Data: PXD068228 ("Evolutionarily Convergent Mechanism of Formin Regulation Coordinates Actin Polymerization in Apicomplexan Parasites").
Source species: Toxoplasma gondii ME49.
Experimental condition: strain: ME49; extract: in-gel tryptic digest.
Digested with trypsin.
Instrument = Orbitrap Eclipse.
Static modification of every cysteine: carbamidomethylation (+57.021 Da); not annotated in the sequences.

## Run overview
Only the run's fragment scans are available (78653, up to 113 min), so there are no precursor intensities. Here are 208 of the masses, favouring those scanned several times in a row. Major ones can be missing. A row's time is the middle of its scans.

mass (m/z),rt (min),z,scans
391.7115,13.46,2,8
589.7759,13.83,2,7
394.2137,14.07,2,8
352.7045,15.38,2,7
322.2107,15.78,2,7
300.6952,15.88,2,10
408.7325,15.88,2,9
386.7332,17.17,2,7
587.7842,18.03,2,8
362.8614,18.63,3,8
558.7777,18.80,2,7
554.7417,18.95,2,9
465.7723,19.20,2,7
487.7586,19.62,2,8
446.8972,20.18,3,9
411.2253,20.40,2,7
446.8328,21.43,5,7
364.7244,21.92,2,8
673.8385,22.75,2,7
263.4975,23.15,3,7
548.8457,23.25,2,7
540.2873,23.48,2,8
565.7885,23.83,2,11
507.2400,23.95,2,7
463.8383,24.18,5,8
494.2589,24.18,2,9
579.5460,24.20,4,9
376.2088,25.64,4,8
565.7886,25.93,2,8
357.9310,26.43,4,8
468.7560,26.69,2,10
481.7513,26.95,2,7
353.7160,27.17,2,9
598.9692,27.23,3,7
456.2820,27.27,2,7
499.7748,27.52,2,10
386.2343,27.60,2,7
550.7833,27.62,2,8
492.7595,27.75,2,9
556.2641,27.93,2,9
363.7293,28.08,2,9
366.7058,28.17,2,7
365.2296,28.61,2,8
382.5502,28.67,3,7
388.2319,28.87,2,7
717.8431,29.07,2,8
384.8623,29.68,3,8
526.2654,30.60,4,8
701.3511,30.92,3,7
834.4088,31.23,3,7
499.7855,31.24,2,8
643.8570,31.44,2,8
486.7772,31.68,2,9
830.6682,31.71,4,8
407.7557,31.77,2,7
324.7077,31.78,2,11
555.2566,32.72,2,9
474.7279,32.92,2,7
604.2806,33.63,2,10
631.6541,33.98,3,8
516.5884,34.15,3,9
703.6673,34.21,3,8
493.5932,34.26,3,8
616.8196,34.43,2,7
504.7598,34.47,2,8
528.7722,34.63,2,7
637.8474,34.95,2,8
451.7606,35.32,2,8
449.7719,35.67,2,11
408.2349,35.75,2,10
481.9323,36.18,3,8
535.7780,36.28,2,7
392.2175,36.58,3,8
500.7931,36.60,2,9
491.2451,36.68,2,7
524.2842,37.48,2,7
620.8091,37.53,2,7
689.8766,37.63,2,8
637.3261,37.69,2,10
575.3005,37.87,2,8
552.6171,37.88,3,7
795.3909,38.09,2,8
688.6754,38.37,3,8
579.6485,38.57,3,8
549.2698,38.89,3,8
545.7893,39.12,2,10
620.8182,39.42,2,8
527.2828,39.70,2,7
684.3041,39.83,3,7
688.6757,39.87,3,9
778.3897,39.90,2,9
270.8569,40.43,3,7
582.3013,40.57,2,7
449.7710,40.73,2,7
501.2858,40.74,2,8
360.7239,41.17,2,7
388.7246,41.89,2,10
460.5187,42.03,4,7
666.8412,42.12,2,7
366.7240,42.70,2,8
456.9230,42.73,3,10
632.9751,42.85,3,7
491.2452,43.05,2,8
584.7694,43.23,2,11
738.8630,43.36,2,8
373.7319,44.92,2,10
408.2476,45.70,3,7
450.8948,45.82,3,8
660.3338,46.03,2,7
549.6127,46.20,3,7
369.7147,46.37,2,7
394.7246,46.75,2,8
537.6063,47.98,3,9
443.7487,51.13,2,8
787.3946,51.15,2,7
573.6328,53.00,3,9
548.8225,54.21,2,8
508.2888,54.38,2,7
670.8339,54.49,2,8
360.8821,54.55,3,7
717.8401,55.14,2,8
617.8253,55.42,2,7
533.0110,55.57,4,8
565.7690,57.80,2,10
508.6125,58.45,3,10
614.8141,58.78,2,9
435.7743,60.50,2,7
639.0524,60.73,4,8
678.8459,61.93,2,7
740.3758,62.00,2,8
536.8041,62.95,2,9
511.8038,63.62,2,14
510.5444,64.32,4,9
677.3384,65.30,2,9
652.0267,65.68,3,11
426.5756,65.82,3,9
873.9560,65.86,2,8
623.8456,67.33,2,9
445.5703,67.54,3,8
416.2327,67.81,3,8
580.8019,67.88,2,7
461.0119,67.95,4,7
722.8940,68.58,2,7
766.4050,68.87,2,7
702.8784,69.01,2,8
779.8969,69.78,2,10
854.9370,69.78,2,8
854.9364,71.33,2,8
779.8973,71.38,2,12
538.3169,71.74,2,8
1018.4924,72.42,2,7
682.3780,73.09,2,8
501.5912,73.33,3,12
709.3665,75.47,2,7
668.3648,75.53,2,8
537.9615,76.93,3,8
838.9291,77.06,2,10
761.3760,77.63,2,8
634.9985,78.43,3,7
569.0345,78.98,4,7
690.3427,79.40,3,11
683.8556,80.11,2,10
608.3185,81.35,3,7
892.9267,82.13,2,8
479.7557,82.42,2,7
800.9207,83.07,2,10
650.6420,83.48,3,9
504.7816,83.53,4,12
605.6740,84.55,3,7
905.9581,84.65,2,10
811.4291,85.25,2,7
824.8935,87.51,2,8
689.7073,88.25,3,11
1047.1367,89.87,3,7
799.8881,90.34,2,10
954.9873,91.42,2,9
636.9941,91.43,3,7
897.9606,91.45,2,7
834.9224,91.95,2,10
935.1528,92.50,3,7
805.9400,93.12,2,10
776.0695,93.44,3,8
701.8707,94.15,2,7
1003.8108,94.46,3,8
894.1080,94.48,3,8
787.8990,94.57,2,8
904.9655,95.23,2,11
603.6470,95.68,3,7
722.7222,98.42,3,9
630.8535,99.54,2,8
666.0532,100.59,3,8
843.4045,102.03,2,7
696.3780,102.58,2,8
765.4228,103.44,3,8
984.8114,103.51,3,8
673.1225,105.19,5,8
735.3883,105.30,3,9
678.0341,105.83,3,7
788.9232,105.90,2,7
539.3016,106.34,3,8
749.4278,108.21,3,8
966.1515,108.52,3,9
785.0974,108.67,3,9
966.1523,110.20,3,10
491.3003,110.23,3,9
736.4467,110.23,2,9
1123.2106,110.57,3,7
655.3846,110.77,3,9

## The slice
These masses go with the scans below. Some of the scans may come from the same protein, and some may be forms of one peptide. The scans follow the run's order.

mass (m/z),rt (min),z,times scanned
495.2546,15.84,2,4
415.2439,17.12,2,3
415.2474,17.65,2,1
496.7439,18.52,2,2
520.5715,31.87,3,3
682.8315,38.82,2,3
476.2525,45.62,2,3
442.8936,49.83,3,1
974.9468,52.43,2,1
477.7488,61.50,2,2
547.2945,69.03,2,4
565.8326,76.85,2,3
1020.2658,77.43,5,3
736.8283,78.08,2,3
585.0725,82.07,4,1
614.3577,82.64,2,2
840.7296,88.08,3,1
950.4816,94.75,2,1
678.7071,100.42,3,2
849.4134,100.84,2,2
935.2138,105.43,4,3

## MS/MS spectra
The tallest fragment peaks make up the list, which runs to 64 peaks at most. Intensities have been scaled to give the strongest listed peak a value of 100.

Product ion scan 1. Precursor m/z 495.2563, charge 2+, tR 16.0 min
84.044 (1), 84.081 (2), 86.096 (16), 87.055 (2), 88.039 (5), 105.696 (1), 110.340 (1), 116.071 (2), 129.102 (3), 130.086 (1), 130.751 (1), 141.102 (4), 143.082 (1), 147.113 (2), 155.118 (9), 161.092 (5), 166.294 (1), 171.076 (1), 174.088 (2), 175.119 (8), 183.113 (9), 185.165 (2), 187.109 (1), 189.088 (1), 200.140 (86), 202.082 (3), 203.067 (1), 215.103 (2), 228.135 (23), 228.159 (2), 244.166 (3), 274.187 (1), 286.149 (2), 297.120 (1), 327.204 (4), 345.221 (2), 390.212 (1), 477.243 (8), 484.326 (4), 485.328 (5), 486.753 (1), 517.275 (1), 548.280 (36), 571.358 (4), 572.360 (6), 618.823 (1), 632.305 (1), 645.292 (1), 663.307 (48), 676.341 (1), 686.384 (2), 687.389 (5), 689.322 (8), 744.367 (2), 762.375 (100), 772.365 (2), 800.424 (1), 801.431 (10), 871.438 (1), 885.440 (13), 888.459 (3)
Peptide call: NIVDASSQR
Match confidence: very high
Protein: 40S ribosomal protein S26 (RPS26, A0A125YVY9)
Fragment annotation:
  175.119 y1
  390.212 y3
  477.243 y4
  548.280 y5
  663.307 y6
  762.375 y7
  228.135 b2
  327.204 b3
  286.149 y2-NH3
  645.292 y6-H2O
  744.367 y7-H2O
  87.055 a1
  200.140 a2
  187.109 internal VD-CO
  215.103 internal VD
  84.044 Q-NH3 immonium
  86.096 L/I immonium
  88.039 D immonium

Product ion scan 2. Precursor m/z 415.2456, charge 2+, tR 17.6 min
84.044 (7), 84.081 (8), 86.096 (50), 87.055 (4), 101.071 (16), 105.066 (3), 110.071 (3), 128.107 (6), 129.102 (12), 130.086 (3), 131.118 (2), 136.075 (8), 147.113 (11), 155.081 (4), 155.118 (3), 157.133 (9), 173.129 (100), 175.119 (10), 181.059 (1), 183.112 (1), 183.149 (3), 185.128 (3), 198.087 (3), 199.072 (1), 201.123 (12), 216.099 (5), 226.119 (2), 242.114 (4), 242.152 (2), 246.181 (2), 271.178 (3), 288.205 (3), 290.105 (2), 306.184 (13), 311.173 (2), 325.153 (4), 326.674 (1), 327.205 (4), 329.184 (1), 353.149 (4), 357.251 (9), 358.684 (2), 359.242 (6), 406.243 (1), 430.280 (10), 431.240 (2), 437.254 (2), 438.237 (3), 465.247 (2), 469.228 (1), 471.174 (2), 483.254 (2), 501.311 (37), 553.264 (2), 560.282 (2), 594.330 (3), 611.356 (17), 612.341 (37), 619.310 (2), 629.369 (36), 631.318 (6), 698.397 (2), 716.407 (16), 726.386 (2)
Peptide call: LSQAAALR
Match confidence: high
Protein: Actin like protein ALP2a (ALP2A, A0A125YYA2)
Fragment annotation:
  175.119 y1
  288.205 y2
  359.242 y3
  430.280 y4
  501.311 y5
  629.369 y6
  716.407 y7
  201.123 b2
  329.184 b3
  271.178 y2-NH3
  612.341 y6-NH3
  698.397 y7-H2O
  183.112 b2-H2O
  311.173 b3-H2O
  173.129 a2
  406.243 p-H2O++
  157.133 internal AL-CO
  185.128 internal AL
  198.087 internal SQ-H2O
  216.099 internal SQ
  327.205 internal AAAL
  84.044 Q-NH3 immonium
  86.096 L/I immonium
  101.071 Q immonium

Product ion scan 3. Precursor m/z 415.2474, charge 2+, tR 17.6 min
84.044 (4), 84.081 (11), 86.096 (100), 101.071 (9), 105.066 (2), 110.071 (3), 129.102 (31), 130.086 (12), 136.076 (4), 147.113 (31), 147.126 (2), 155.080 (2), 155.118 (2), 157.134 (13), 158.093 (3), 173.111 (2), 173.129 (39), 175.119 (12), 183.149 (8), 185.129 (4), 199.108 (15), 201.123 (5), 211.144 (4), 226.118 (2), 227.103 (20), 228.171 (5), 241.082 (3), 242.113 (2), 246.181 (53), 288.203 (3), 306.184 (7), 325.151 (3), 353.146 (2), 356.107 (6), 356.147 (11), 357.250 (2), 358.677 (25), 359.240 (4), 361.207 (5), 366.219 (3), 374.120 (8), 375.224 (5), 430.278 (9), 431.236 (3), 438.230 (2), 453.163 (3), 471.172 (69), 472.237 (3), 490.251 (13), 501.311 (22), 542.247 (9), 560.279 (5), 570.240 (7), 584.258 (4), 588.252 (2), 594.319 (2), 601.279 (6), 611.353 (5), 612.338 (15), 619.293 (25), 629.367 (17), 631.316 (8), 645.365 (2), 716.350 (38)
The same precursor as scan 2 and at about the same time. Shared peaks include scan 2's b2, y1, y2, y3, y4, y5 and y6.
Peptide call: LSQAAALR
Match confidence: very high
Protein: Actin like protein ALP2a (ALP2A, A0A125YYA2)
Fragment annotation:
  175.119 y1
  288.203 y2
  359.240 y3
  430.278 y4
  501.311 y5
  629.367 y6
  201.123 b2
  158.093 y1-NH3
  173.129 a2
  84.044 Q-NH3 immonium
  86.096 L/I immonium
  101.071 Q immonium
Likely co-fragmented peptide: LPEEDVK [z=2] - y1 147.113, b2 211.144, y2 246.181, y3 361.207, y4 490.251, b5 584.258, y5 619.293, y6 716.350

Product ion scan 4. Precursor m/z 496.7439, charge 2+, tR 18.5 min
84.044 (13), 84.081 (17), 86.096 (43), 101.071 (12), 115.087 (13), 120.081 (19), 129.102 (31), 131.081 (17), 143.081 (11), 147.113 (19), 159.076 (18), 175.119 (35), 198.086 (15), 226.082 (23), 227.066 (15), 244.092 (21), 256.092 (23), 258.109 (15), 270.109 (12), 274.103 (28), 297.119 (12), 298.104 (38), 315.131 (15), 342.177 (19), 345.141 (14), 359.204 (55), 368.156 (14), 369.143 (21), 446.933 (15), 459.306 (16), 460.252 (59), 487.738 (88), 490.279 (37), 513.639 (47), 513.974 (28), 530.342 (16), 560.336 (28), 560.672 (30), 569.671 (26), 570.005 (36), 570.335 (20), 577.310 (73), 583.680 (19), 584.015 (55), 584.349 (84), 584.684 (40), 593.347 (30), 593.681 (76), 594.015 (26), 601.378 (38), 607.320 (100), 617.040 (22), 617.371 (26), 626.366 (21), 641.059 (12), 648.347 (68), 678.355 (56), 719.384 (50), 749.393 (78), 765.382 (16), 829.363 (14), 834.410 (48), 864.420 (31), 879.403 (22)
Peptide call: QDAAFTPSR
Match confidence: very high
Protein: Actin like protein ALP2a (ALP2A, A0A125YYA2)
Fragment annotation:
  175.119 y1
  359.204 y3
  460.252 y4
  607.320 y5
  678.355 y6
  749.393 y7
  864.420 y8
  244.092 b2
  315.131 b3
  342.177 y3-NH3
  226.082 b2-H2O
  227.066 b2-NH3
  297.119 b3-H2O
  298.104 b3-NH3
  368.156 b4-H2O
  369.143 b4-NH3
  101.071 a1
  487.738 p-H2O++
  258.109 internal DAA
  84.044 Q-NH3 immonium
  120.081 F immonium
Likely co-fragmented peptide: ASDAASPAFR [z=2] - b2 159.076, b3 274.103, b4 345.141, y4 490.279, y5 577.310, y6 648.347, y7 719.384, y8 834.410

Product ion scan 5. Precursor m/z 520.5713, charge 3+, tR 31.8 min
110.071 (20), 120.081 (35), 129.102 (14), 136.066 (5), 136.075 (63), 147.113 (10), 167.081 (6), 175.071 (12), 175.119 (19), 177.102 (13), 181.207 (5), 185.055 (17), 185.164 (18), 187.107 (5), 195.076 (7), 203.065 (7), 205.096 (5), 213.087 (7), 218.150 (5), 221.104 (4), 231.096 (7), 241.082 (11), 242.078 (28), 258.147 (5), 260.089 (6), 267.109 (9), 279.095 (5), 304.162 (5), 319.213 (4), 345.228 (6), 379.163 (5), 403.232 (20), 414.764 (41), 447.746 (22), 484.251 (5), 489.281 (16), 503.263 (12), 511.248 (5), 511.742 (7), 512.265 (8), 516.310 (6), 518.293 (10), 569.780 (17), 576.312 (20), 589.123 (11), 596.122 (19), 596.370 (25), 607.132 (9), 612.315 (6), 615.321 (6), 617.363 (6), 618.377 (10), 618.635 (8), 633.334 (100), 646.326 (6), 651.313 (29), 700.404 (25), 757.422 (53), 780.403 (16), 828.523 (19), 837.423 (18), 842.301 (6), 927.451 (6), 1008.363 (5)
Peptide call: EEYDEHGPSIVER
Match confidence: very high
Protein: Actin like protein ALP2a (ALP2A, A0A125YYA2)
Fragment annotation:
  175.119 y1
  304.162 y2
  403.232 y3
  516.310 y4
  700.404 y6
  757.422 y7
  447.746 y8++
  512.265 y9++
  569.780 y10++
  651.313 y11++
  503.263 y9-H2O++
  241.082 b2-H2O
  842.301 b7-H2O
  231.096 a2
  110.071 H immonium
  136.075 Y immonium

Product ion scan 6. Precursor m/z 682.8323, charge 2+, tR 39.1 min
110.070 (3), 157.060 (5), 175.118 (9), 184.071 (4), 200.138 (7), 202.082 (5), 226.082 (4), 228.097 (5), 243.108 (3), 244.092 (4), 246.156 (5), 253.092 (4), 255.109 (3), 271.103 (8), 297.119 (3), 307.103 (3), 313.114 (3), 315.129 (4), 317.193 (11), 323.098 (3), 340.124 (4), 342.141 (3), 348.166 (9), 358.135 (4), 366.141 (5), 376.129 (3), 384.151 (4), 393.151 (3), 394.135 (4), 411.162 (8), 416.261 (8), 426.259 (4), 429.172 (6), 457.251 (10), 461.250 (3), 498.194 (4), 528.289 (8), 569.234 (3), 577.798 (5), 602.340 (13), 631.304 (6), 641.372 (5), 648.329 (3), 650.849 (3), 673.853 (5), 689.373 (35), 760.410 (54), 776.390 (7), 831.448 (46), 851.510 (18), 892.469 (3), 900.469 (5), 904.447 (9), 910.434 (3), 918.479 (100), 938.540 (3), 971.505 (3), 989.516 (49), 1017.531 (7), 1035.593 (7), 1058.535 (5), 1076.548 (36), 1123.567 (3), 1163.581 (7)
Peptide call: GGSSSASAASWVAAR
Match confidence: very high
Protein: Actin like protein ALP2a (ALP2A, A0A125YYA2)
Fragment annotation:
  175.118 y1
  246.156 y2
  317.193 y3
  416.261 y4
  602.340 y5
  689.373 y6
  760.410 y7
  831.448 y8
  918.479 y9
  989.516 y10
  1076.548 y11
  1163.581 y12
  202.082 b3
  900.469 y9-H2O
  971.505 y10-H2O
  1058.535 y11-H2O
  184.071 b3-H2O
  271.103 b4-H2O
  358.135 b5-H2O
  429.172 b6-H2O

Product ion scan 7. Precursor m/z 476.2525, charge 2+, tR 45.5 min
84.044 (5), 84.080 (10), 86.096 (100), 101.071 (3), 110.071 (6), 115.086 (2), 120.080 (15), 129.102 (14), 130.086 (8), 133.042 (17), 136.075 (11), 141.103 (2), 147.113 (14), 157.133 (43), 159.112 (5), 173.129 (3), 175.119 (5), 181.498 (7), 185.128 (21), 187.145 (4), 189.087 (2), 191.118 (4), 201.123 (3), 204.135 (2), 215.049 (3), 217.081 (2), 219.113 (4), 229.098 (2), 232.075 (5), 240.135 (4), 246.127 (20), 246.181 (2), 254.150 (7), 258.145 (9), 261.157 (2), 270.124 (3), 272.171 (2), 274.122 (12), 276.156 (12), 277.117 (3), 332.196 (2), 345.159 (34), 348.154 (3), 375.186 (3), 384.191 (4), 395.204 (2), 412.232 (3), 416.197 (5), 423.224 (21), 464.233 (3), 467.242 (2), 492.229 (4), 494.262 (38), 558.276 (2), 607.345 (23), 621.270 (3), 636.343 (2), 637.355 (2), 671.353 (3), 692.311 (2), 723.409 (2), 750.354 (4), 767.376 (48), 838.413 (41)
Peptide call: LACIAFEK
Match confidence: very high
Protein: Actin like protein ALP2a (ALP2A, A0A125YYA2)
Fragment annotation:
  147.113 y1
  276.156 y2
  423.224 y3
  494.262 y4
  607.345 y5
  767.376 y6
  384.191 y6++
  838.413 y7
  185.128 b2
  345.159 b3
  129.102 y1-H2O
  130.086 y1-NH3
  258.145 y2-H2O
  750.354 y6-NH3
  375.186 y6-H2O++
  157.133 a2
  191.118 internal AF-CO
  219.113 internal AF
  232.075 internal AC
  246.127 internal CI-CO
  274.122 internal CI
  277.117 internal FE
  332.196 internal IAF
  348.154 internal AFE
  416.197 internal ACIA
  492.229 internal CIAF
  84.044 E-H2O immonium
  84.080 K-NH3 immonium
  86.096 L/I immonium
  120.080 F immonium
  133.042 C(cam) immonium

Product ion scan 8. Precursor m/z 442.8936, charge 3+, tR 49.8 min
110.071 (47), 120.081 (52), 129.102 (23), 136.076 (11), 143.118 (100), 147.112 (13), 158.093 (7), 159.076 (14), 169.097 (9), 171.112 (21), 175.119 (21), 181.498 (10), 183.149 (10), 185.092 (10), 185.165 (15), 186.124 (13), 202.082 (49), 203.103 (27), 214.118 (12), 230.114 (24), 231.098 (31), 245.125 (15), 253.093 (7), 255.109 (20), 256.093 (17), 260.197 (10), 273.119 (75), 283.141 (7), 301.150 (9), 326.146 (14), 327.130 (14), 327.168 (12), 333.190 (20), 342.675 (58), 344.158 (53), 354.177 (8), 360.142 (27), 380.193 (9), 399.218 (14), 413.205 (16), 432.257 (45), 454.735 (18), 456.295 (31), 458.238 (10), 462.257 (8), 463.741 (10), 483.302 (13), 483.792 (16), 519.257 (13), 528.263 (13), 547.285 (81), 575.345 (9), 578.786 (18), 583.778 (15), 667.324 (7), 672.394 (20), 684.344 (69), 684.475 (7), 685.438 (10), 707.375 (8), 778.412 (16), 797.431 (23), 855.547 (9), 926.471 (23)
Peptide call: GLTEELHDVASR
Match confidence: very high
Protein: Actin like protein ALP2a (ALP2A, A0A125YYA2)
Fragment annotation:
  175.119 y1
  333.190 y3
  432.257 y4
  547.285 y5
  684.344 y6
  342.675 y6++
  797.431 y7
  399.218 y7++
  926.471 y8
  463.741 y8++
  528.263 y9++
  578.786 y10++
  171.112 b2
  158.093 y1-NH3
  245.125 y2-NH3
  667.324 y6-NH3
  454.735 y8-H2O++
  519.257 y9-H2O++
  143.118 a2
  159.076 internal AS
  203.103 internal TE-CO
  231.098 internal TE
  253.093 internal HD
  360.142 internal TEE
  380.193 internal ELH
  110.071 H immonium

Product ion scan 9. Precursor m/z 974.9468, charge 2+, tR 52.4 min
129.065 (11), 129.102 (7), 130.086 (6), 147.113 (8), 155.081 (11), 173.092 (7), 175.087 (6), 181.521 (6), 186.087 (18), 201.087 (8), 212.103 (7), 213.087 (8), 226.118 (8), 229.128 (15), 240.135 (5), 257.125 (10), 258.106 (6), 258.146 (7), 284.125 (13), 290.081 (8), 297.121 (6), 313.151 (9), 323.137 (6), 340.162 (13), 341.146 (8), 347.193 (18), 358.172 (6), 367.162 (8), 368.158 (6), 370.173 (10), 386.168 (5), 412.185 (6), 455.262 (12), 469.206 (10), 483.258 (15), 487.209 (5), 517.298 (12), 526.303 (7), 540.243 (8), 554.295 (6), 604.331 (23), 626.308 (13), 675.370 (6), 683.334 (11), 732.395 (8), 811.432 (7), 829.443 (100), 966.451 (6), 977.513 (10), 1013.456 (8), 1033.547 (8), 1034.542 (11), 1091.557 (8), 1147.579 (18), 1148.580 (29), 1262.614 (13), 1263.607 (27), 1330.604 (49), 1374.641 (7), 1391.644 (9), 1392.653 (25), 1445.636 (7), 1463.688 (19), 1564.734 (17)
Peptide call: GAGAETAEDGGGFPGASGIAEK
Match confidence: very high
Protein: Actin like protein ALP2a (ALP2A, A0A125YYA2)
Fragment annotation:
  147.113 y1
  347.193 y3
  517.298 y5
  604.331 y6
  675.370 y7
  732.395 y8
  829.443 y9
  1033.547 y11
  1147.579 y13
  1262.614 y14
  1391.644 y15
  129.065 b2
  186.087 b3
  257.125 b4
  386.168 b5
  487.209 b6
  129.102 y1-H2O
  130.086 y1-NH3
  258.146 y2-H2O
  811.432 y9-H2O
  368.158 b5-H2O
  469.206 b6-H2O
  540.243 b7-H2O
  229.128 a4
  358.172 a5
  155.081 internal PG
  173.092 internal TA
  201.087 internal AE
  226.118 internal PGA
  313.151 internal PGAS
  370.173 internal PGASG
  483.258 internal PGASGI

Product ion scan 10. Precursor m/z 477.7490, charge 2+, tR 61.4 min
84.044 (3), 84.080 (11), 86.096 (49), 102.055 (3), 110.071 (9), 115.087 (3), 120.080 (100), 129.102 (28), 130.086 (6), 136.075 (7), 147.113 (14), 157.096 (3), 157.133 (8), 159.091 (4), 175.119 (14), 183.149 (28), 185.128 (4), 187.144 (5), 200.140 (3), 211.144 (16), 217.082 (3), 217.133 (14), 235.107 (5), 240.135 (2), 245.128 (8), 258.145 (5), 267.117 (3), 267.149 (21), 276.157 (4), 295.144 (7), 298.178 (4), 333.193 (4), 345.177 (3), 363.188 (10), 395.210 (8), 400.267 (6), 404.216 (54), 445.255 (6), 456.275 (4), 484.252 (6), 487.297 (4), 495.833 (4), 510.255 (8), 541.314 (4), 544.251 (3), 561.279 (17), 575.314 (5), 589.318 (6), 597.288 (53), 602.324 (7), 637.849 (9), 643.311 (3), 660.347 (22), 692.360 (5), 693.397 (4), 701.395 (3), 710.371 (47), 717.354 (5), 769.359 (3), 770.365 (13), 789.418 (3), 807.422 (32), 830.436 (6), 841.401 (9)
Peptide call: FPLSFSEK
Match confidence: very high
Protein: Actin like protein ALP2a (ALP2A, A0A125YYA2)
Fragment annotation:
  147.113 y1
  276.157 y2
  363.188 y3
  510.255 y4
  597.288 y5
  710.371 y6
  807.422 y7
  404.216 y7++
  245.128 b2
  129.102 y1-H2O
  130.086 y1-NH3
  258.145 y2-H2O
  345.177 y3-H2O
  692.360 y6-H2O
  789.418 y7-H2O
  395.210 y7-H2O++
  217.133 a2
  183.149 internal PL-CO
  211.144 internal PL
  217.082 internal SE
  235.107 internal SF
  298.178 internal PLS
  84.044 E-H2O immonium
  84.080 K-NH3 immonium
  86.096 L/I immonium
  102.055 E immonium
  120.080 F immonium

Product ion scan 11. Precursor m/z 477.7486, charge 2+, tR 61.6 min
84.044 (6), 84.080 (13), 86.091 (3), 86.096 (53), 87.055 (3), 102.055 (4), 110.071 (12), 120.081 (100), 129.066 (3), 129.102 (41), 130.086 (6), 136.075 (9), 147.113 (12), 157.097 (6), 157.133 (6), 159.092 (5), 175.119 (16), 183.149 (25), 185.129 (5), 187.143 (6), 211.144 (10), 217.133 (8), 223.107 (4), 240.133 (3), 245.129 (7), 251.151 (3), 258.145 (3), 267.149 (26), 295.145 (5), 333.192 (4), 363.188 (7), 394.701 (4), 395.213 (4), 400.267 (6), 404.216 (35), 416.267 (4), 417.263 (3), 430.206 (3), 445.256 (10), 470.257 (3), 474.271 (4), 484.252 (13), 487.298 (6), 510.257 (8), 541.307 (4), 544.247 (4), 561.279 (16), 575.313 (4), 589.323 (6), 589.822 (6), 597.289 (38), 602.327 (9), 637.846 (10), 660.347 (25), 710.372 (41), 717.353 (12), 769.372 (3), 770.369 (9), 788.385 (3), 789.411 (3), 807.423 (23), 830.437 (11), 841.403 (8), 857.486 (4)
The same precursor as scan 10 and at about the same time. Recurring here: scan 10's b2, y1, y3, y4, y5, y6, y7 and y7++.
Peptide call: FPLSFSEK
Match confidence: very high
Protein: Actin like protein ALP2a (ALP2A, A0A125YYA2)
Fragment annotation:
  147.113 y1
  363.188 y3
  510.257 y4
  597.289 y5
  710.372 y6
  807.423 y7
  404.216 y7++
  245.129 b2
  129.102 y1-H2O
  130.086 y1-NH3
  258.145 y2-H2O
  789.411 y7-H2O
  395.213 y7-H2O++
  217.133 a2
  183.149 internal PL-CO
  211.144 internal PL
  84.044 E-H2O immonium
  84.080 K-NH3 immonium
  86.096 L/I immonium
  102.055 E immonium
  120.081 F immonium

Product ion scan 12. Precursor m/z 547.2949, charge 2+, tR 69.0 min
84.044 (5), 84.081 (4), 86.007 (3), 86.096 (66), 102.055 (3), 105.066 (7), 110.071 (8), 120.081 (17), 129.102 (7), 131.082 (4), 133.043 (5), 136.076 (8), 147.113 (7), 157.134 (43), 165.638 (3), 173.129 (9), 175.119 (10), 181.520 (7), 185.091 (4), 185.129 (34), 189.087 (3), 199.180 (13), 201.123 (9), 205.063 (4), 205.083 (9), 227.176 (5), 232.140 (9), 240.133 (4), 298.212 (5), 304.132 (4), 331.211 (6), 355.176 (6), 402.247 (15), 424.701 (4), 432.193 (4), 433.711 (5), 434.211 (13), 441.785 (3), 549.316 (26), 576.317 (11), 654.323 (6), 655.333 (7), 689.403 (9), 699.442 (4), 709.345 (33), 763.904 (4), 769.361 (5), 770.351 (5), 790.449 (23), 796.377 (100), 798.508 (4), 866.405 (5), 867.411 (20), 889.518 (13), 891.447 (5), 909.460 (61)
Peptide call: ALLSCFAVGR
Match confidence: very high
Protein: Actin like protein ALP2a (ALP2A, A0A125YYA2)
Fragment annotation:
  175.119 y1
  232.140 y2
  331.211 y3
  402.247 y4
  549.316 y5
  709.345 y6
  355.176 y6++
  796.377 y7
  909.460 y8
  185.129 b2
  298.212 b3
  891.447 y8-H2O
  157.134 a2
  173.129 internal LS-CO
  199.180 internal LL-CO
  201.123 internal LS
  227.176 internal LL
  86.096 L/I immonium
  120.081 F immonium
  133.043 C(cam) immonium

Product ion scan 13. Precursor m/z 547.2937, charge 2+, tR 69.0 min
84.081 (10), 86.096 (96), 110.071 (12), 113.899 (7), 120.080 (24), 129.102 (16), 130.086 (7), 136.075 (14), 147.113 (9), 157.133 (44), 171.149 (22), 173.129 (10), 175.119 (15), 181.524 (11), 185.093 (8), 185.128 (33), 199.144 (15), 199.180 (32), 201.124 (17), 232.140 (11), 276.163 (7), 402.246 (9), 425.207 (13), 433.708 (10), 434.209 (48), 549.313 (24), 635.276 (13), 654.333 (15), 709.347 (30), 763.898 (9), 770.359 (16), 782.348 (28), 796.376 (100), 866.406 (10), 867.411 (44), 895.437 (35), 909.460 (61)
The same precursor as scan 12 and at about the same time. Shared peaks include scan 12's b2, y1, y2, y4, y5, y6, y7 and y8.
Peptide call: ALLSCFAVGR
Match confidence: very high
Protein: Actin like protein ALP2a (ALP2A, A0A125YYA2)
Fragment annotation:
  175.119 y1
  232.140 y2
  402.246 y4
  549.313 y5
  709.347 y6
  796.376 y7
  909.460 y8
  185.128 b2
  157.133 a2
  173.129 internal LS-CO
  201.124 internal LS
  86.096 L/I immonium
  120.080 F immonium

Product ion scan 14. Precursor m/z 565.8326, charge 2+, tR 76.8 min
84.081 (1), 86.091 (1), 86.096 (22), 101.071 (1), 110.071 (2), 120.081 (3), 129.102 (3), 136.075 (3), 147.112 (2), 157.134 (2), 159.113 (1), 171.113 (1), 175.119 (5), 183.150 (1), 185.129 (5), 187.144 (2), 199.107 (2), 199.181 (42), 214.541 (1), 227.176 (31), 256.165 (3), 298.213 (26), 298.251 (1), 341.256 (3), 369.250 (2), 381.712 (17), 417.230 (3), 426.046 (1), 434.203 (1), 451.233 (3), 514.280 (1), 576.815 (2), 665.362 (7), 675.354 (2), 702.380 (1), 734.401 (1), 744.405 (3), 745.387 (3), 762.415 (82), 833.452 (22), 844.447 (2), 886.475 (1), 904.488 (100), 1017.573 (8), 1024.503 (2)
Peptide call: LLAAPTLFER
Match confidence: very high
Protein: Actin like protein ALP2a (ALP2A, A0A125YYA2)
Fragment annotation:
  175.119 y1
  451.233 y3
  665.362 y5
  762.415 y6
  381.712 y6++
  833.452 y7
  417.230 y7++
  904.488 y8
  1017.573 y9
  227.176 b2
  298.213 b3
  369.250 b4
  434.203 y3-NH3
  744.405 y6-H2O
  745.387 y6-NH3
  886.475 y8-H2O
  199.181 a2
  341.256 a4
  157.134 internal LA-CO
  171.113 internal PT-CO
  185.129 internal LA
  199.107 internal PT
  256.165 internal LAA
  86.096 L/I immonium
  120.081 F immonium

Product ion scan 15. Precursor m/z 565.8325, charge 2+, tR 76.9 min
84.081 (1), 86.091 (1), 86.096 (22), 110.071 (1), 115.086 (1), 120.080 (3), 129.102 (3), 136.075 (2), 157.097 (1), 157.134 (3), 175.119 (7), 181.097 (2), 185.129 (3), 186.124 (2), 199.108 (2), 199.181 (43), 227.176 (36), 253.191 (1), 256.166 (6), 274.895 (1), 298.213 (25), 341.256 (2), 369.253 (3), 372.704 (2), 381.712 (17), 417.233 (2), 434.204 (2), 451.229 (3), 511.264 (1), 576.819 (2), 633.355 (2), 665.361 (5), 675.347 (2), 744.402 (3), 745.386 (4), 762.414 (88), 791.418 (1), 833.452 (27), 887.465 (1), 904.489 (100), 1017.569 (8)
The same precursor as scan 14 and at about the same time. Recurring here: scan 14's y3, y5, y6, y6++, y7, y7++, y8 and y9.
Peptide call: LLAAPTLFER
Match confidence: very high
Protein: Actin like protein ALP2a (ALP2A, A0A125YYA2)
Fragment annotation:
  175.119 y1
  451.229 y3
  665.361 y5
  762.414 y6
  381.712 y6++
  833.452 y7
  417.233 y7++
  904.489 y8
  1017.569 y9
  227.176 b2
  298.213 b3
  369.253 b4
  434.204 y3-NH3
  744.402 y6-H2O
  745.386 y6-NH3
  372.704 y6-H2O++
  887.465 y8-NH3
  199.181 a2
  341.256 a4
  157.134 internal LA-CO
  181.097 internal PT-H2O
  185.129 internal LA
  199.108 internal PT
  256.166 internal LAA
  86.096 L/I immonium
  120.080 F immonium

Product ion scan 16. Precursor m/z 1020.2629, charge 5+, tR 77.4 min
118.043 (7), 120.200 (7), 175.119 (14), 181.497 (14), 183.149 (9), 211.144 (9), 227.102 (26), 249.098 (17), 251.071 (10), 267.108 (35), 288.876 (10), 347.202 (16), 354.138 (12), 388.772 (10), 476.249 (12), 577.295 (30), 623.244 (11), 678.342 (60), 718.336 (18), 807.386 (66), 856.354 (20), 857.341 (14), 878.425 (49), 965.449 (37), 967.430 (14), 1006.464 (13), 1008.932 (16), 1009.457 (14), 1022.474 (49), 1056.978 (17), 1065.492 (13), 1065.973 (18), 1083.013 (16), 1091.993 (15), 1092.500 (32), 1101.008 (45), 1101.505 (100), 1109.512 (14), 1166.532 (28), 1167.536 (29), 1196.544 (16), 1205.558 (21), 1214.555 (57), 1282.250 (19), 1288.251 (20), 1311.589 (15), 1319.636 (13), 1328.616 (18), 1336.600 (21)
Peptide call: unidentified

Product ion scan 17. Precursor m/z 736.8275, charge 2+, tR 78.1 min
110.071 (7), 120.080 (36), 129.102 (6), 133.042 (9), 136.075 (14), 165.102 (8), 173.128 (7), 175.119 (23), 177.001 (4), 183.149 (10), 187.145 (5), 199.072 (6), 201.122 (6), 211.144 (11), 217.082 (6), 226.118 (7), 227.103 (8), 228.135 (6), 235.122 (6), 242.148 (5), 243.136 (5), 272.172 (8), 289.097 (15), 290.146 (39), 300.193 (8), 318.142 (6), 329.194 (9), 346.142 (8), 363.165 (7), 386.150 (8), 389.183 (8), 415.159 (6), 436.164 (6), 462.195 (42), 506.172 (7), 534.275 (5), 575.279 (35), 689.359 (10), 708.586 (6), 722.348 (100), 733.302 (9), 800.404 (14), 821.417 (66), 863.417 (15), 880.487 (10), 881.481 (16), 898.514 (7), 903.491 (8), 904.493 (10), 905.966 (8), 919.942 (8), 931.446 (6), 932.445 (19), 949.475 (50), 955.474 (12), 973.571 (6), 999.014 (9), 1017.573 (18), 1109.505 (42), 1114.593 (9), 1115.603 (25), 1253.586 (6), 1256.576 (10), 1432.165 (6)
Peptide call: ESFCQVFLGDDR
Match confidence: very high
Protein: Actin like protein ALP2a (ALP2A, A0A125YYA2)
Fragment annotation:
  175.119 y1
  290.146 y2
  462.195 y4
  575.279 y5
  722.348 y6
  821.417 y7
  949.475 y8
  1109.505 y9
  1256.576 y10
  217.082 b2
  932.445 y8-NH3
  199.072 b2-H2O
  346.142 b3-H2O
  506.172 b4-H2O
  733.302 b6-H2O
  228.135 internal QV
  289.097 internal CQ
  436.164 internal FCQ
  120.080 F immonium
  133.042 C(cam) immonium

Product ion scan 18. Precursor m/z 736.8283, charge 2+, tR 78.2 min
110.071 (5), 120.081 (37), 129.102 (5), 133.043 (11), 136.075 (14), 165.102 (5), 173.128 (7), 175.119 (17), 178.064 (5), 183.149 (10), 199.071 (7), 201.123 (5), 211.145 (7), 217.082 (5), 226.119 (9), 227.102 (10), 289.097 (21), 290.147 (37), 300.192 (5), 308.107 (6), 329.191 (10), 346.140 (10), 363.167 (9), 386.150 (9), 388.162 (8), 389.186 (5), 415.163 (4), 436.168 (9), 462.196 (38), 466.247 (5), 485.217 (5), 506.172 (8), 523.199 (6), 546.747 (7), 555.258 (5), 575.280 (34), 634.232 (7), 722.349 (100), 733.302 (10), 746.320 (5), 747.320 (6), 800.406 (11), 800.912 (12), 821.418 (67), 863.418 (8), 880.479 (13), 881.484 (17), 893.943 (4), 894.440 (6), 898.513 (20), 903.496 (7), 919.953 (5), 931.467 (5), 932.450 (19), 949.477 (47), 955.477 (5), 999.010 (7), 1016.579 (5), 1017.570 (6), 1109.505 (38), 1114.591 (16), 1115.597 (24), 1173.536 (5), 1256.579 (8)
Same precursor as scan 17 and at about the same time. Shared peaks include that scan's y2, y4, y5, y6, y7, y8, y9 and y10.
Peptide call: ESFCQVFLGDDR
Match confidence: very high
Protein: Actin like protein ALP2a (ALP2A, A0A125YYA2)
Fragment annotation:
  175.119 y1
  290.147 y2
  462.196 y4
  575.280 y5
  722.349 y6
  821.418 y7
  949.477 y8
  1109.505 y9
  555.258 y9++
  1256.579 y10
  217.082 b2
  931.467 y8-H2O
  932.450 y8-NH3
  546.747 y9-NH3++
  199.071 b2-H2O
  346.140 b3-H2O
  506.172 b4-H2O
  634.232 b5-H2O
  733.302 b6-H2O
  289.097 internal CQ
  308.107 internal FC
  436.168 internal FCQ
  523.199 internal SFCQ
  120.081 F immonium
  133.043 C(cam) immonium

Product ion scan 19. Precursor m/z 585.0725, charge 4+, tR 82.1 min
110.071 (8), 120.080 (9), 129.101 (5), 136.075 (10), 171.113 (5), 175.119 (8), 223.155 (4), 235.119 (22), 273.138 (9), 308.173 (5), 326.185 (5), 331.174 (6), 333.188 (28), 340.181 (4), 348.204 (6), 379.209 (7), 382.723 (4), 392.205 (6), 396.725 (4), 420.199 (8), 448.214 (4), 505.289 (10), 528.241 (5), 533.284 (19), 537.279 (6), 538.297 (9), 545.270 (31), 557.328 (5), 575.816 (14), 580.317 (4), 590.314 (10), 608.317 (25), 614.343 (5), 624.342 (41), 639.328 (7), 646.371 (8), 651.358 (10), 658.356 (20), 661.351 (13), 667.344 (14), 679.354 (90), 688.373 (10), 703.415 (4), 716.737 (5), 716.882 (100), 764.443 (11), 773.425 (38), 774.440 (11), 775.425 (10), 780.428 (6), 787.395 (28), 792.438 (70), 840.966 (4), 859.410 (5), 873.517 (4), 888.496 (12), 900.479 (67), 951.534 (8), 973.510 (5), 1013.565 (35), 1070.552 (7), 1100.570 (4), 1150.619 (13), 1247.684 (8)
Peptide call: GLHAGTAALLGGAPHILELPDGTR
Match confidence: very high
Protein: Actin like protein ALP2a (ALP2A, A0A125YYA2)
Fragment annotation:
  175.119 y1
  333.188 y3
  448.214 y4
  545.270 y5
  273.138 y5++
  658.356 y6
  787.395 y7
  900.479 y8
  1013.565 y9
  1150.619 y10
  575.816 y10++
  1247.684 y11
  624.342 y11++
  688.373 y13++
  716.882 y14++
  773.425 y15++
  951.534 y19++
  171.113 b2
  308.173 b3
  379.209 b4
  537.279 b6
  608.317 b7
  679.354 b8
  340.181 b8++
  792.438 b9
  396.725 b9++
  528.241 y5-NH3
  590.314 b7-H2O
  661.351 b8-H2O
  331.174 b8-H2O++
  651.358 a8
  764.443 a9
  235.119 internal PH
  348.204 internal PHI
  703.415 internal PHILEL
  110.071 H immonium

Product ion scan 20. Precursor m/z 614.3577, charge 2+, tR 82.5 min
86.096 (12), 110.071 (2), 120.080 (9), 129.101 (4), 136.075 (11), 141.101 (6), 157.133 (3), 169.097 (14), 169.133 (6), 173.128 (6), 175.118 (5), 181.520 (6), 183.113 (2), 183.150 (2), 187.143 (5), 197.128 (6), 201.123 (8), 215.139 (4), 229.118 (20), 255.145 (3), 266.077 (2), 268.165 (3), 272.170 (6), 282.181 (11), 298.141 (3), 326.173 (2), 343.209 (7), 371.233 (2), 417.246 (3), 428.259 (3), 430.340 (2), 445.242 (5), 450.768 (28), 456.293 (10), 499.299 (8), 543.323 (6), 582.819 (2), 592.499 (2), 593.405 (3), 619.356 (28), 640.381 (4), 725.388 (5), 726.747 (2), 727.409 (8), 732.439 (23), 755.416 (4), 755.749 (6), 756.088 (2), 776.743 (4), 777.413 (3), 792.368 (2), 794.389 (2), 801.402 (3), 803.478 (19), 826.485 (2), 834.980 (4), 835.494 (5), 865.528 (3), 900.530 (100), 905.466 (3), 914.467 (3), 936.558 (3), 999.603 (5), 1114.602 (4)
Peptide call: LDVPALYIAPR
Match confidence: very high
Protein: Actin like protein ALP2a (ALP2A, A0A125YYA2)
Fragment annotation:
  175.118 y1
  272.170 y2
  343.209 y3
  456.293 y4
  619.356 y5
  732.439 y6
  803.478 y7
  900.530 y8
  450.768 y8++
  999.603 y9
  229.118 b2
  255.145 y2-NH3
  201.123 a2
  141.101 internal PA-CO
  169.097 internal PA
  169.133 internal VP-CO
  197.128 internal VP
  268.165 internal VPA
  282.181 internal PAL
  445.242 internal PALY
  86.096 L/I immonium
  136.075 Y immonium

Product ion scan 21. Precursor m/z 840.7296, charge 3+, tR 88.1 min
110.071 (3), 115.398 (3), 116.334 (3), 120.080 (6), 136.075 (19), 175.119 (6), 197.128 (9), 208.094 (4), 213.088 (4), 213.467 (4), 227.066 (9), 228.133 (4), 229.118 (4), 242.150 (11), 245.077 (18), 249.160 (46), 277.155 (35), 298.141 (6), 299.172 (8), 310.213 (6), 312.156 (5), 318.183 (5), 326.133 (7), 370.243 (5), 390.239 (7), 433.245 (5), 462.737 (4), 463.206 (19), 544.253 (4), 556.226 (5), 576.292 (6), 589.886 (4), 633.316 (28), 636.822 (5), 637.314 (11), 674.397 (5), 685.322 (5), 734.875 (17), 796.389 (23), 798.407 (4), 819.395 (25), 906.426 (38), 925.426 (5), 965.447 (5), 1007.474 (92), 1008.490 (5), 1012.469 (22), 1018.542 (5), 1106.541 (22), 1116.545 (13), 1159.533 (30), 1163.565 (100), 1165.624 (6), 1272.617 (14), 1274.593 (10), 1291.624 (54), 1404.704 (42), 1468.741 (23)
Peptide call: EDVETLSDYPVLFSEPNLHCR
Match confidence: high
Protein: Actin like protein ALP2a (ALP2A, A0A125YYA2)
Fragment annotation:
  175.119 y1
  796.389 y6
  925.426 y7
  1012.469 y8
  1159.533 y9
  1272.617 y10
  1468.741 y12
  734.875 y12++
  245.077 b2
  227.066 b2-H2O
  326.133 b3-H2O
  556.226 b5-H2O
  310.213 internal PVL
  110.071 H immonium
  120.080 F immonium
  136.075 Y immonium

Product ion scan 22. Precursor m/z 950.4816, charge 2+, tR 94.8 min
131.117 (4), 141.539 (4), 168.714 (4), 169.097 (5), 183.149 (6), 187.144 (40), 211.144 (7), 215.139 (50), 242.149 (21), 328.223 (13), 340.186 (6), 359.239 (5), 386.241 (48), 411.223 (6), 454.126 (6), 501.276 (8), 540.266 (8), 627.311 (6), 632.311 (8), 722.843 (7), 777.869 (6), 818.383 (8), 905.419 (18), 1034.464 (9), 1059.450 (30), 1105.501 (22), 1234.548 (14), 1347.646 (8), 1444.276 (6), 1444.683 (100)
Peptide call: TILQPLEAESWMDPAAK
Match confidence: very high
Protein: Actin like protein ALP2a (ALP2A, A0A125YYA2)
Fragment annotation:
  386.241 y4
  632.311 y6
  818.383 y7
  905.419 y8
  1034.464 y9
  1105.501 y10
  1234.548 y11
  1444.683 y13
  722.843 y13++
  215.139 b2
  328.223 b3
  777.869 y14-H2O++
  187.144 a2
  169.097 internal PA
  183.149 internal PL-CO
  211.144 internal PL
  242.149 internal LQ
  340.186 internal PLE
  411.223 internal PLEA
  540.266 internal PLEAE

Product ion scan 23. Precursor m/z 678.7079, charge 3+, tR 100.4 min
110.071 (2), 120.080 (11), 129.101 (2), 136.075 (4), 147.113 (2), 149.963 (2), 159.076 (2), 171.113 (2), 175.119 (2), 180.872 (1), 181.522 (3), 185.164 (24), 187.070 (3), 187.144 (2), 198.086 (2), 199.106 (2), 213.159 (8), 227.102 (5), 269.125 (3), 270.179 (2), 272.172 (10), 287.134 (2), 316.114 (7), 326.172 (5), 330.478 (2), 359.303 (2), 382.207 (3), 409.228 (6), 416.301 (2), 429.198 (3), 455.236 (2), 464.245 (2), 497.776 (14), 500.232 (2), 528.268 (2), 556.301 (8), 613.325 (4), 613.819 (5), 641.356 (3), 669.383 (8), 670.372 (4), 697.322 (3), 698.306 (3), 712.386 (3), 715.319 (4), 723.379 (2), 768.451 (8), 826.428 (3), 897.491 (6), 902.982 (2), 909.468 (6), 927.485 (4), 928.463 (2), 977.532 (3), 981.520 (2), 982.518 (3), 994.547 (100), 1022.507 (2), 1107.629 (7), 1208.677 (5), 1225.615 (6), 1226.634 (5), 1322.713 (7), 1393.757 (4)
Peptide call: LVGEELANTIPEVLFHPR
Match confidence: very high
Protein: Actin like protein ALP2a (ALP2A, A0A125YYA2)
Fragment annotation:
  175.119 y1
  272.172 y2
  409.228 y3
  556.301 y4
  669.383 y5
  768.451 y6
  897.491 y7
  994.547 y8
  497.776 y8++
  1107.629 y9
  1208.677 y10
  1322.713 y11
  1393.757 y12
  213.159 b2
  270.179 b3
  528.268 b5
  641.356 b6
  712.386 b7
  826.428 b8
  927.485 b9
  909.468 b9-H2O
  185.164 a2
  159.076 internal GE-CO
  187.070 internal GE
  199.106 internal PE-CO
  227.102 internal PE
  269.125 internal ANT-H2O
  287.134 internal ANT
  316.114 internal GEE
  326.172 internal PEV
  429.198 internal GEEL
  723.379 internal PEVLFH
  110.071 H immonium
  120.080 F immonium

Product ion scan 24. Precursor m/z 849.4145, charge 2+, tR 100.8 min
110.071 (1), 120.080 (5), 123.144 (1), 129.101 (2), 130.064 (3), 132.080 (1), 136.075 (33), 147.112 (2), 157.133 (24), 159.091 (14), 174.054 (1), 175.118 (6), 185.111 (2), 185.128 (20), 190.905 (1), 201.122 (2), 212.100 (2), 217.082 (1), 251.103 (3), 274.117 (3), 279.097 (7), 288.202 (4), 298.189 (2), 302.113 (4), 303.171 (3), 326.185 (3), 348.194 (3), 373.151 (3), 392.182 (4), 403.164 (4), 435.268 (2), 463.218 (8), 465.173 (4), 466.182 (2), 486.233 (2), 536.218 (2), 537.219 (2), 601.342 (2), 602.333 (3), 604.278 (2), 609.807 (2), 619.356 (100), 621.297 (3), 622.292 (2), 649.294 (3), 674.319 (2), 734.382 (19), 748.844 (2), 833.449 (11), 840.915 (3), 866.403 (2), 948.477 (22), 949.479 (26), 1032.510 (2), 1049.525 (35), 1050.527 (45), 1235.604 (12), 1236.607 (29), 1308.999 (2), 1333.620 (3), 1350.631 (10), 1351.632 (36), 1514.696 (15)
Peptide call: ALYDWTDVDPSFLR
Match confidence: very high
Protein: Actin like protein ALP2a (ALP2A, A0A125YYA2)
Fragment annotation:
  175.118 y1
  288.202 y2
  435.268 y3
  619.356 y5
  734.382 y6
  833.449 y7
  948.477 y8
  1049.525 y9
  1235.604 y10
  1350.631 y11
  185.128 b2
  348.194 b3
  463.218 b4
  649.294 b5
  601.342 y5-H2O
  602.333 y5-NH3
  748.844 y12-NH3++
  157.133 a2
  217.082 internal TD
  251.103 internal YD-CO
  274.117 internal DW-CO
  279.097 internal YD
  302.113 internal DW
  392.182 internal LYD
  403.164 internal DWT
  465.173 internal YDW
  120.080 F immonium
  136.075 Y immonium
  159.091 W immonium
  949.479 y8 isotope
  1050.527 y9 isotope

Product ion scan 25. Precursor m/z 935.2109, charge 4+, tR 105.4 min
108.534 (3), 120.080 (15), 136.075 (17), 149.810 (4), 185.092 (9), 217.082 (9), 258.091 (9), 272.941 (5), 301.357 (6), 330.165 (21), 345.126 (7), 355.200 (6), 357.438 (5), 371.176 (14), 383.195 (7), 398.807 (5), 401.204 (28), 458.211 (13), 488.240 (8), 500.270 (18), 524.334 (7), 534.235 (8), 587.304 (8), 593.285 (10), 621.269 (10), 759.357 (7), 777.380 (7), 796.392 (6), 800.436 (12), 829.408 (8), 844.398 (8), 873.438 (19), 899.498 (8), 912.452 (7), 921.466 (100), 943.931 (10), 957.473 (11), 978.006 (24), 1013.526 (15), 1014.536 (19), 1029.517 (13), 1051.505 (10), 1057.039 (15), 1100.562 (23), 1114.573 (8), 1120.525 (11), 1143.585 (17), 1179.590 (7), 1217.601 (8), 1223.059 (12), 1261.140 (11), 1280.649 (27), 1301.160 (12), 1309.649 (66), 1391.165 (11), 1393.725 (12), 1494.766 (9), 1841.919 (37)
Peptide call: TDLAVSPCLYPSFSSSALPSYTLHEDVFEHIVR
Match confidence: very high
Protein: Actin like protein ALP2a (ALP2A, A0A125YYA2)
Fragment annotation:
  524.334 y4
  800.436 y6
  899.498 y7
  1014.536 y8
  1143.585 y9
  1280.649 y10
  1393.725 y11
  1494.766 y12
  829.408 y13++
  1841.919 y15
  921.466 y15++
  978.006 y16++
  1013.526 y17++
  1057.039 y18++
  1100.562 y19++
  1261.140 y22++
  1309.649 y23++
  873.438 y23+++
  1391.165 y24++
  217.082 b2
  330.165 b3
  401.204 b4
  500.270 b5
  587.304 b6
  844.398 b8
  957.473 b9
  1120.525 b10
  1217.601 b11
  912.452 y15-H2O++
  1301.160 y23-NH3++
  383.195 b4-H2O
  185.092 internal SP
  258.091 internal PC
  345.126 internal SPC
  355.200 internal AVSP
  371.176 internal PCL
  458.211 internal SPCL
  534.235 internal PCLY
  120.080 F immonium
  136.075 Y immonium

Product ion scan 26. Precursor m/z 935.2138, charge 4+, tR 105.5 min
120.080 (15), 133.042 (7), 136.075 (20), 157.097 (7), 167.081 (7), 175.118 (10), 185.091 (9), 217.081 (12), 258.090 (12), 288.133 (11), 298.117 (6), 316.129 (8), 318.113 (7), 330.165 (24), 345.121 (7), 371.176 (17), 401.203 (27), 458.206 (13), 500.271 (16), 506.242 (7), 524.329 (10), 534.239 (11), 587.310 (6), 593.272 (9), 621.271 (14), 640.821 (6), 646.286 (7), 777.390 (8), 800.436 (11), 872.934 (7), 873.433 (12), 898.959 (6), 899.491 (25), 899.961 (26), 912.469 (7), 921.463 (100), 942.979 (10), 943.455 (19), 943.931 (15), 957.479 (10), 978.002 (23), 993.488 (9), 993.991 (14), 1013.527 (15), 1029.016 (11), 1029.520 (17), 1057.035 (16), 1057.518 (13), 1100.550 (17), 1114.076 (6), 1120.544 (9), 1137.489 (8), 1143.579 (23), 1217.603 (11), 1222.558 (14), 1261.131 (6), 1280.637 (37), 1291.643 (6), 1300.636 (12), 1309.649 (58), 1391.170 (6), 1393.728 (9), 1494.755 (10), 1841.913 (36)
Same precursor as scan 25 and at about the same time. Shared peaks include scan 25's y16++, y17++, y18++, y19++, y22++, y23++, y23+++ and y24++.
Peptide call: TDLAVSPCLYPSFSSSALPSYTLHEDVFEHIVR
Match confidence: very high
Protein: Actin like protein ALP2a (ALP2A, A0A125YYA2)
Fragment annotation:
  175.118 y1
  524.329 y4
  800.436 y6
  1143.579 y9
  1280.637 y10
  640.821 y10++
  1393.728 y11
  1494.755 y12
  872.934 y14++
  1841.913 y15
  921.463 y15++
  978.002 y16++
  1013.527 y17++
  1057.035 y18++
  1100.550 y19++
  1261.131 y22++
  1309.649 y23++
  873.433 y23+++
  1391.170 y24++
  217.081 b2
  330.165 b3
  401.203 b4
  500.271 b5
  587.310 b6
  957.479 b9
  1120.544 b10
  912.469 y15-H2O++
  1300.636 y23-H2O++
  157.097 internal SP-CO
  167.081 internal SP-H2O
  185.091 internal SP
  258.090 internal PC
  345.121 internal SPC
  371.176 internal PCL
  458.206 internal SPCL
  534.239 internal PCLY
  120.080 F immonium
  133.042 C(cam) immonium
  136.075 Y immonium

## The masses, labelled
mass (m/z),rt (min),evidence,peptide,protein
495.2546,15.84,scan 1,NIVDASSQR,RPS26
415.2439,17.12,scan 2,LSQAAALR,ALP2A
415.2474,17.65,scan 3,LSQAAALR,ALP2A
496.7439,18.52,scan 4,QDAAFTPSR,ALP2A
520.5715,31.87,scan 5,EEYDEHGPSIVER,ALP2A
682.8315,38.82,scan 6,GGSSSASAASWVAAR,ALP2A
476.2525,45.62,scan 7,LACIAFEK,ALP2A
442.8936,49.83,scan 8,GLTEELHDVASR,ALP2A
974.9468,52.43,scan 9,GAGAETAEDGGGFPGASGIAEK,ALP2A
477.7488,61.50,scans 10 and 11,FPLSFSEK,ALP2A
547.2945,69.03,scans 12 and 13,ALLSCFAVGR,ALP2A
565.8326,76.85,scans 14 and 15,LLAAPTLFER,ALP2A
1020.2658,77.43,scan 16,unknown,-
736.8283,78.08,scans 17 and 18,ESFCQVFLGDDR,ALP2A
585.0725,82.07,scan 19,GLHAGTAALLGGAPHILELPDGTR,ALP2A
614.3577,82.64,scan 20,LDVPALYIAPR,ALP2A
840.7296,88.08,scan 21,EDVETLSDYPVLFSEPNLHCR,ALP2A
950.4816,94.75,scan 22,TILQPLEAESWMDPAAK,ALP2A
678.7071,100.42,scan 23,LVGEELANTIPEVLFHPR,ALP2A
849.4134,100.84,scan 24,ALYDWTDVDPSFLR,ALP2A
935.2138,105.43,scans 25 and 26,TDLAVSPCLYPSFSSSALPSYTLHEDVFEHIVR,ALP2A

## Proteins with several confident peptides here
- Scans 2, 3, 4, 5, 6, 7, 8, 9, 10, 11, 12, 13, 14, 15, 17, 18, 19, 20, 21, 22, 23, 24, 25 and 26: 18 peptides of Actin like protein ALP2a (ALP2A, A0A125YYA2). These scans cover residues 53-60, 62-94, 133-153, 159-187, 272-286, 288-309, 313-346, 378-386, 399-457, 461-472, 519-528 and 553-565 of its 568 residues.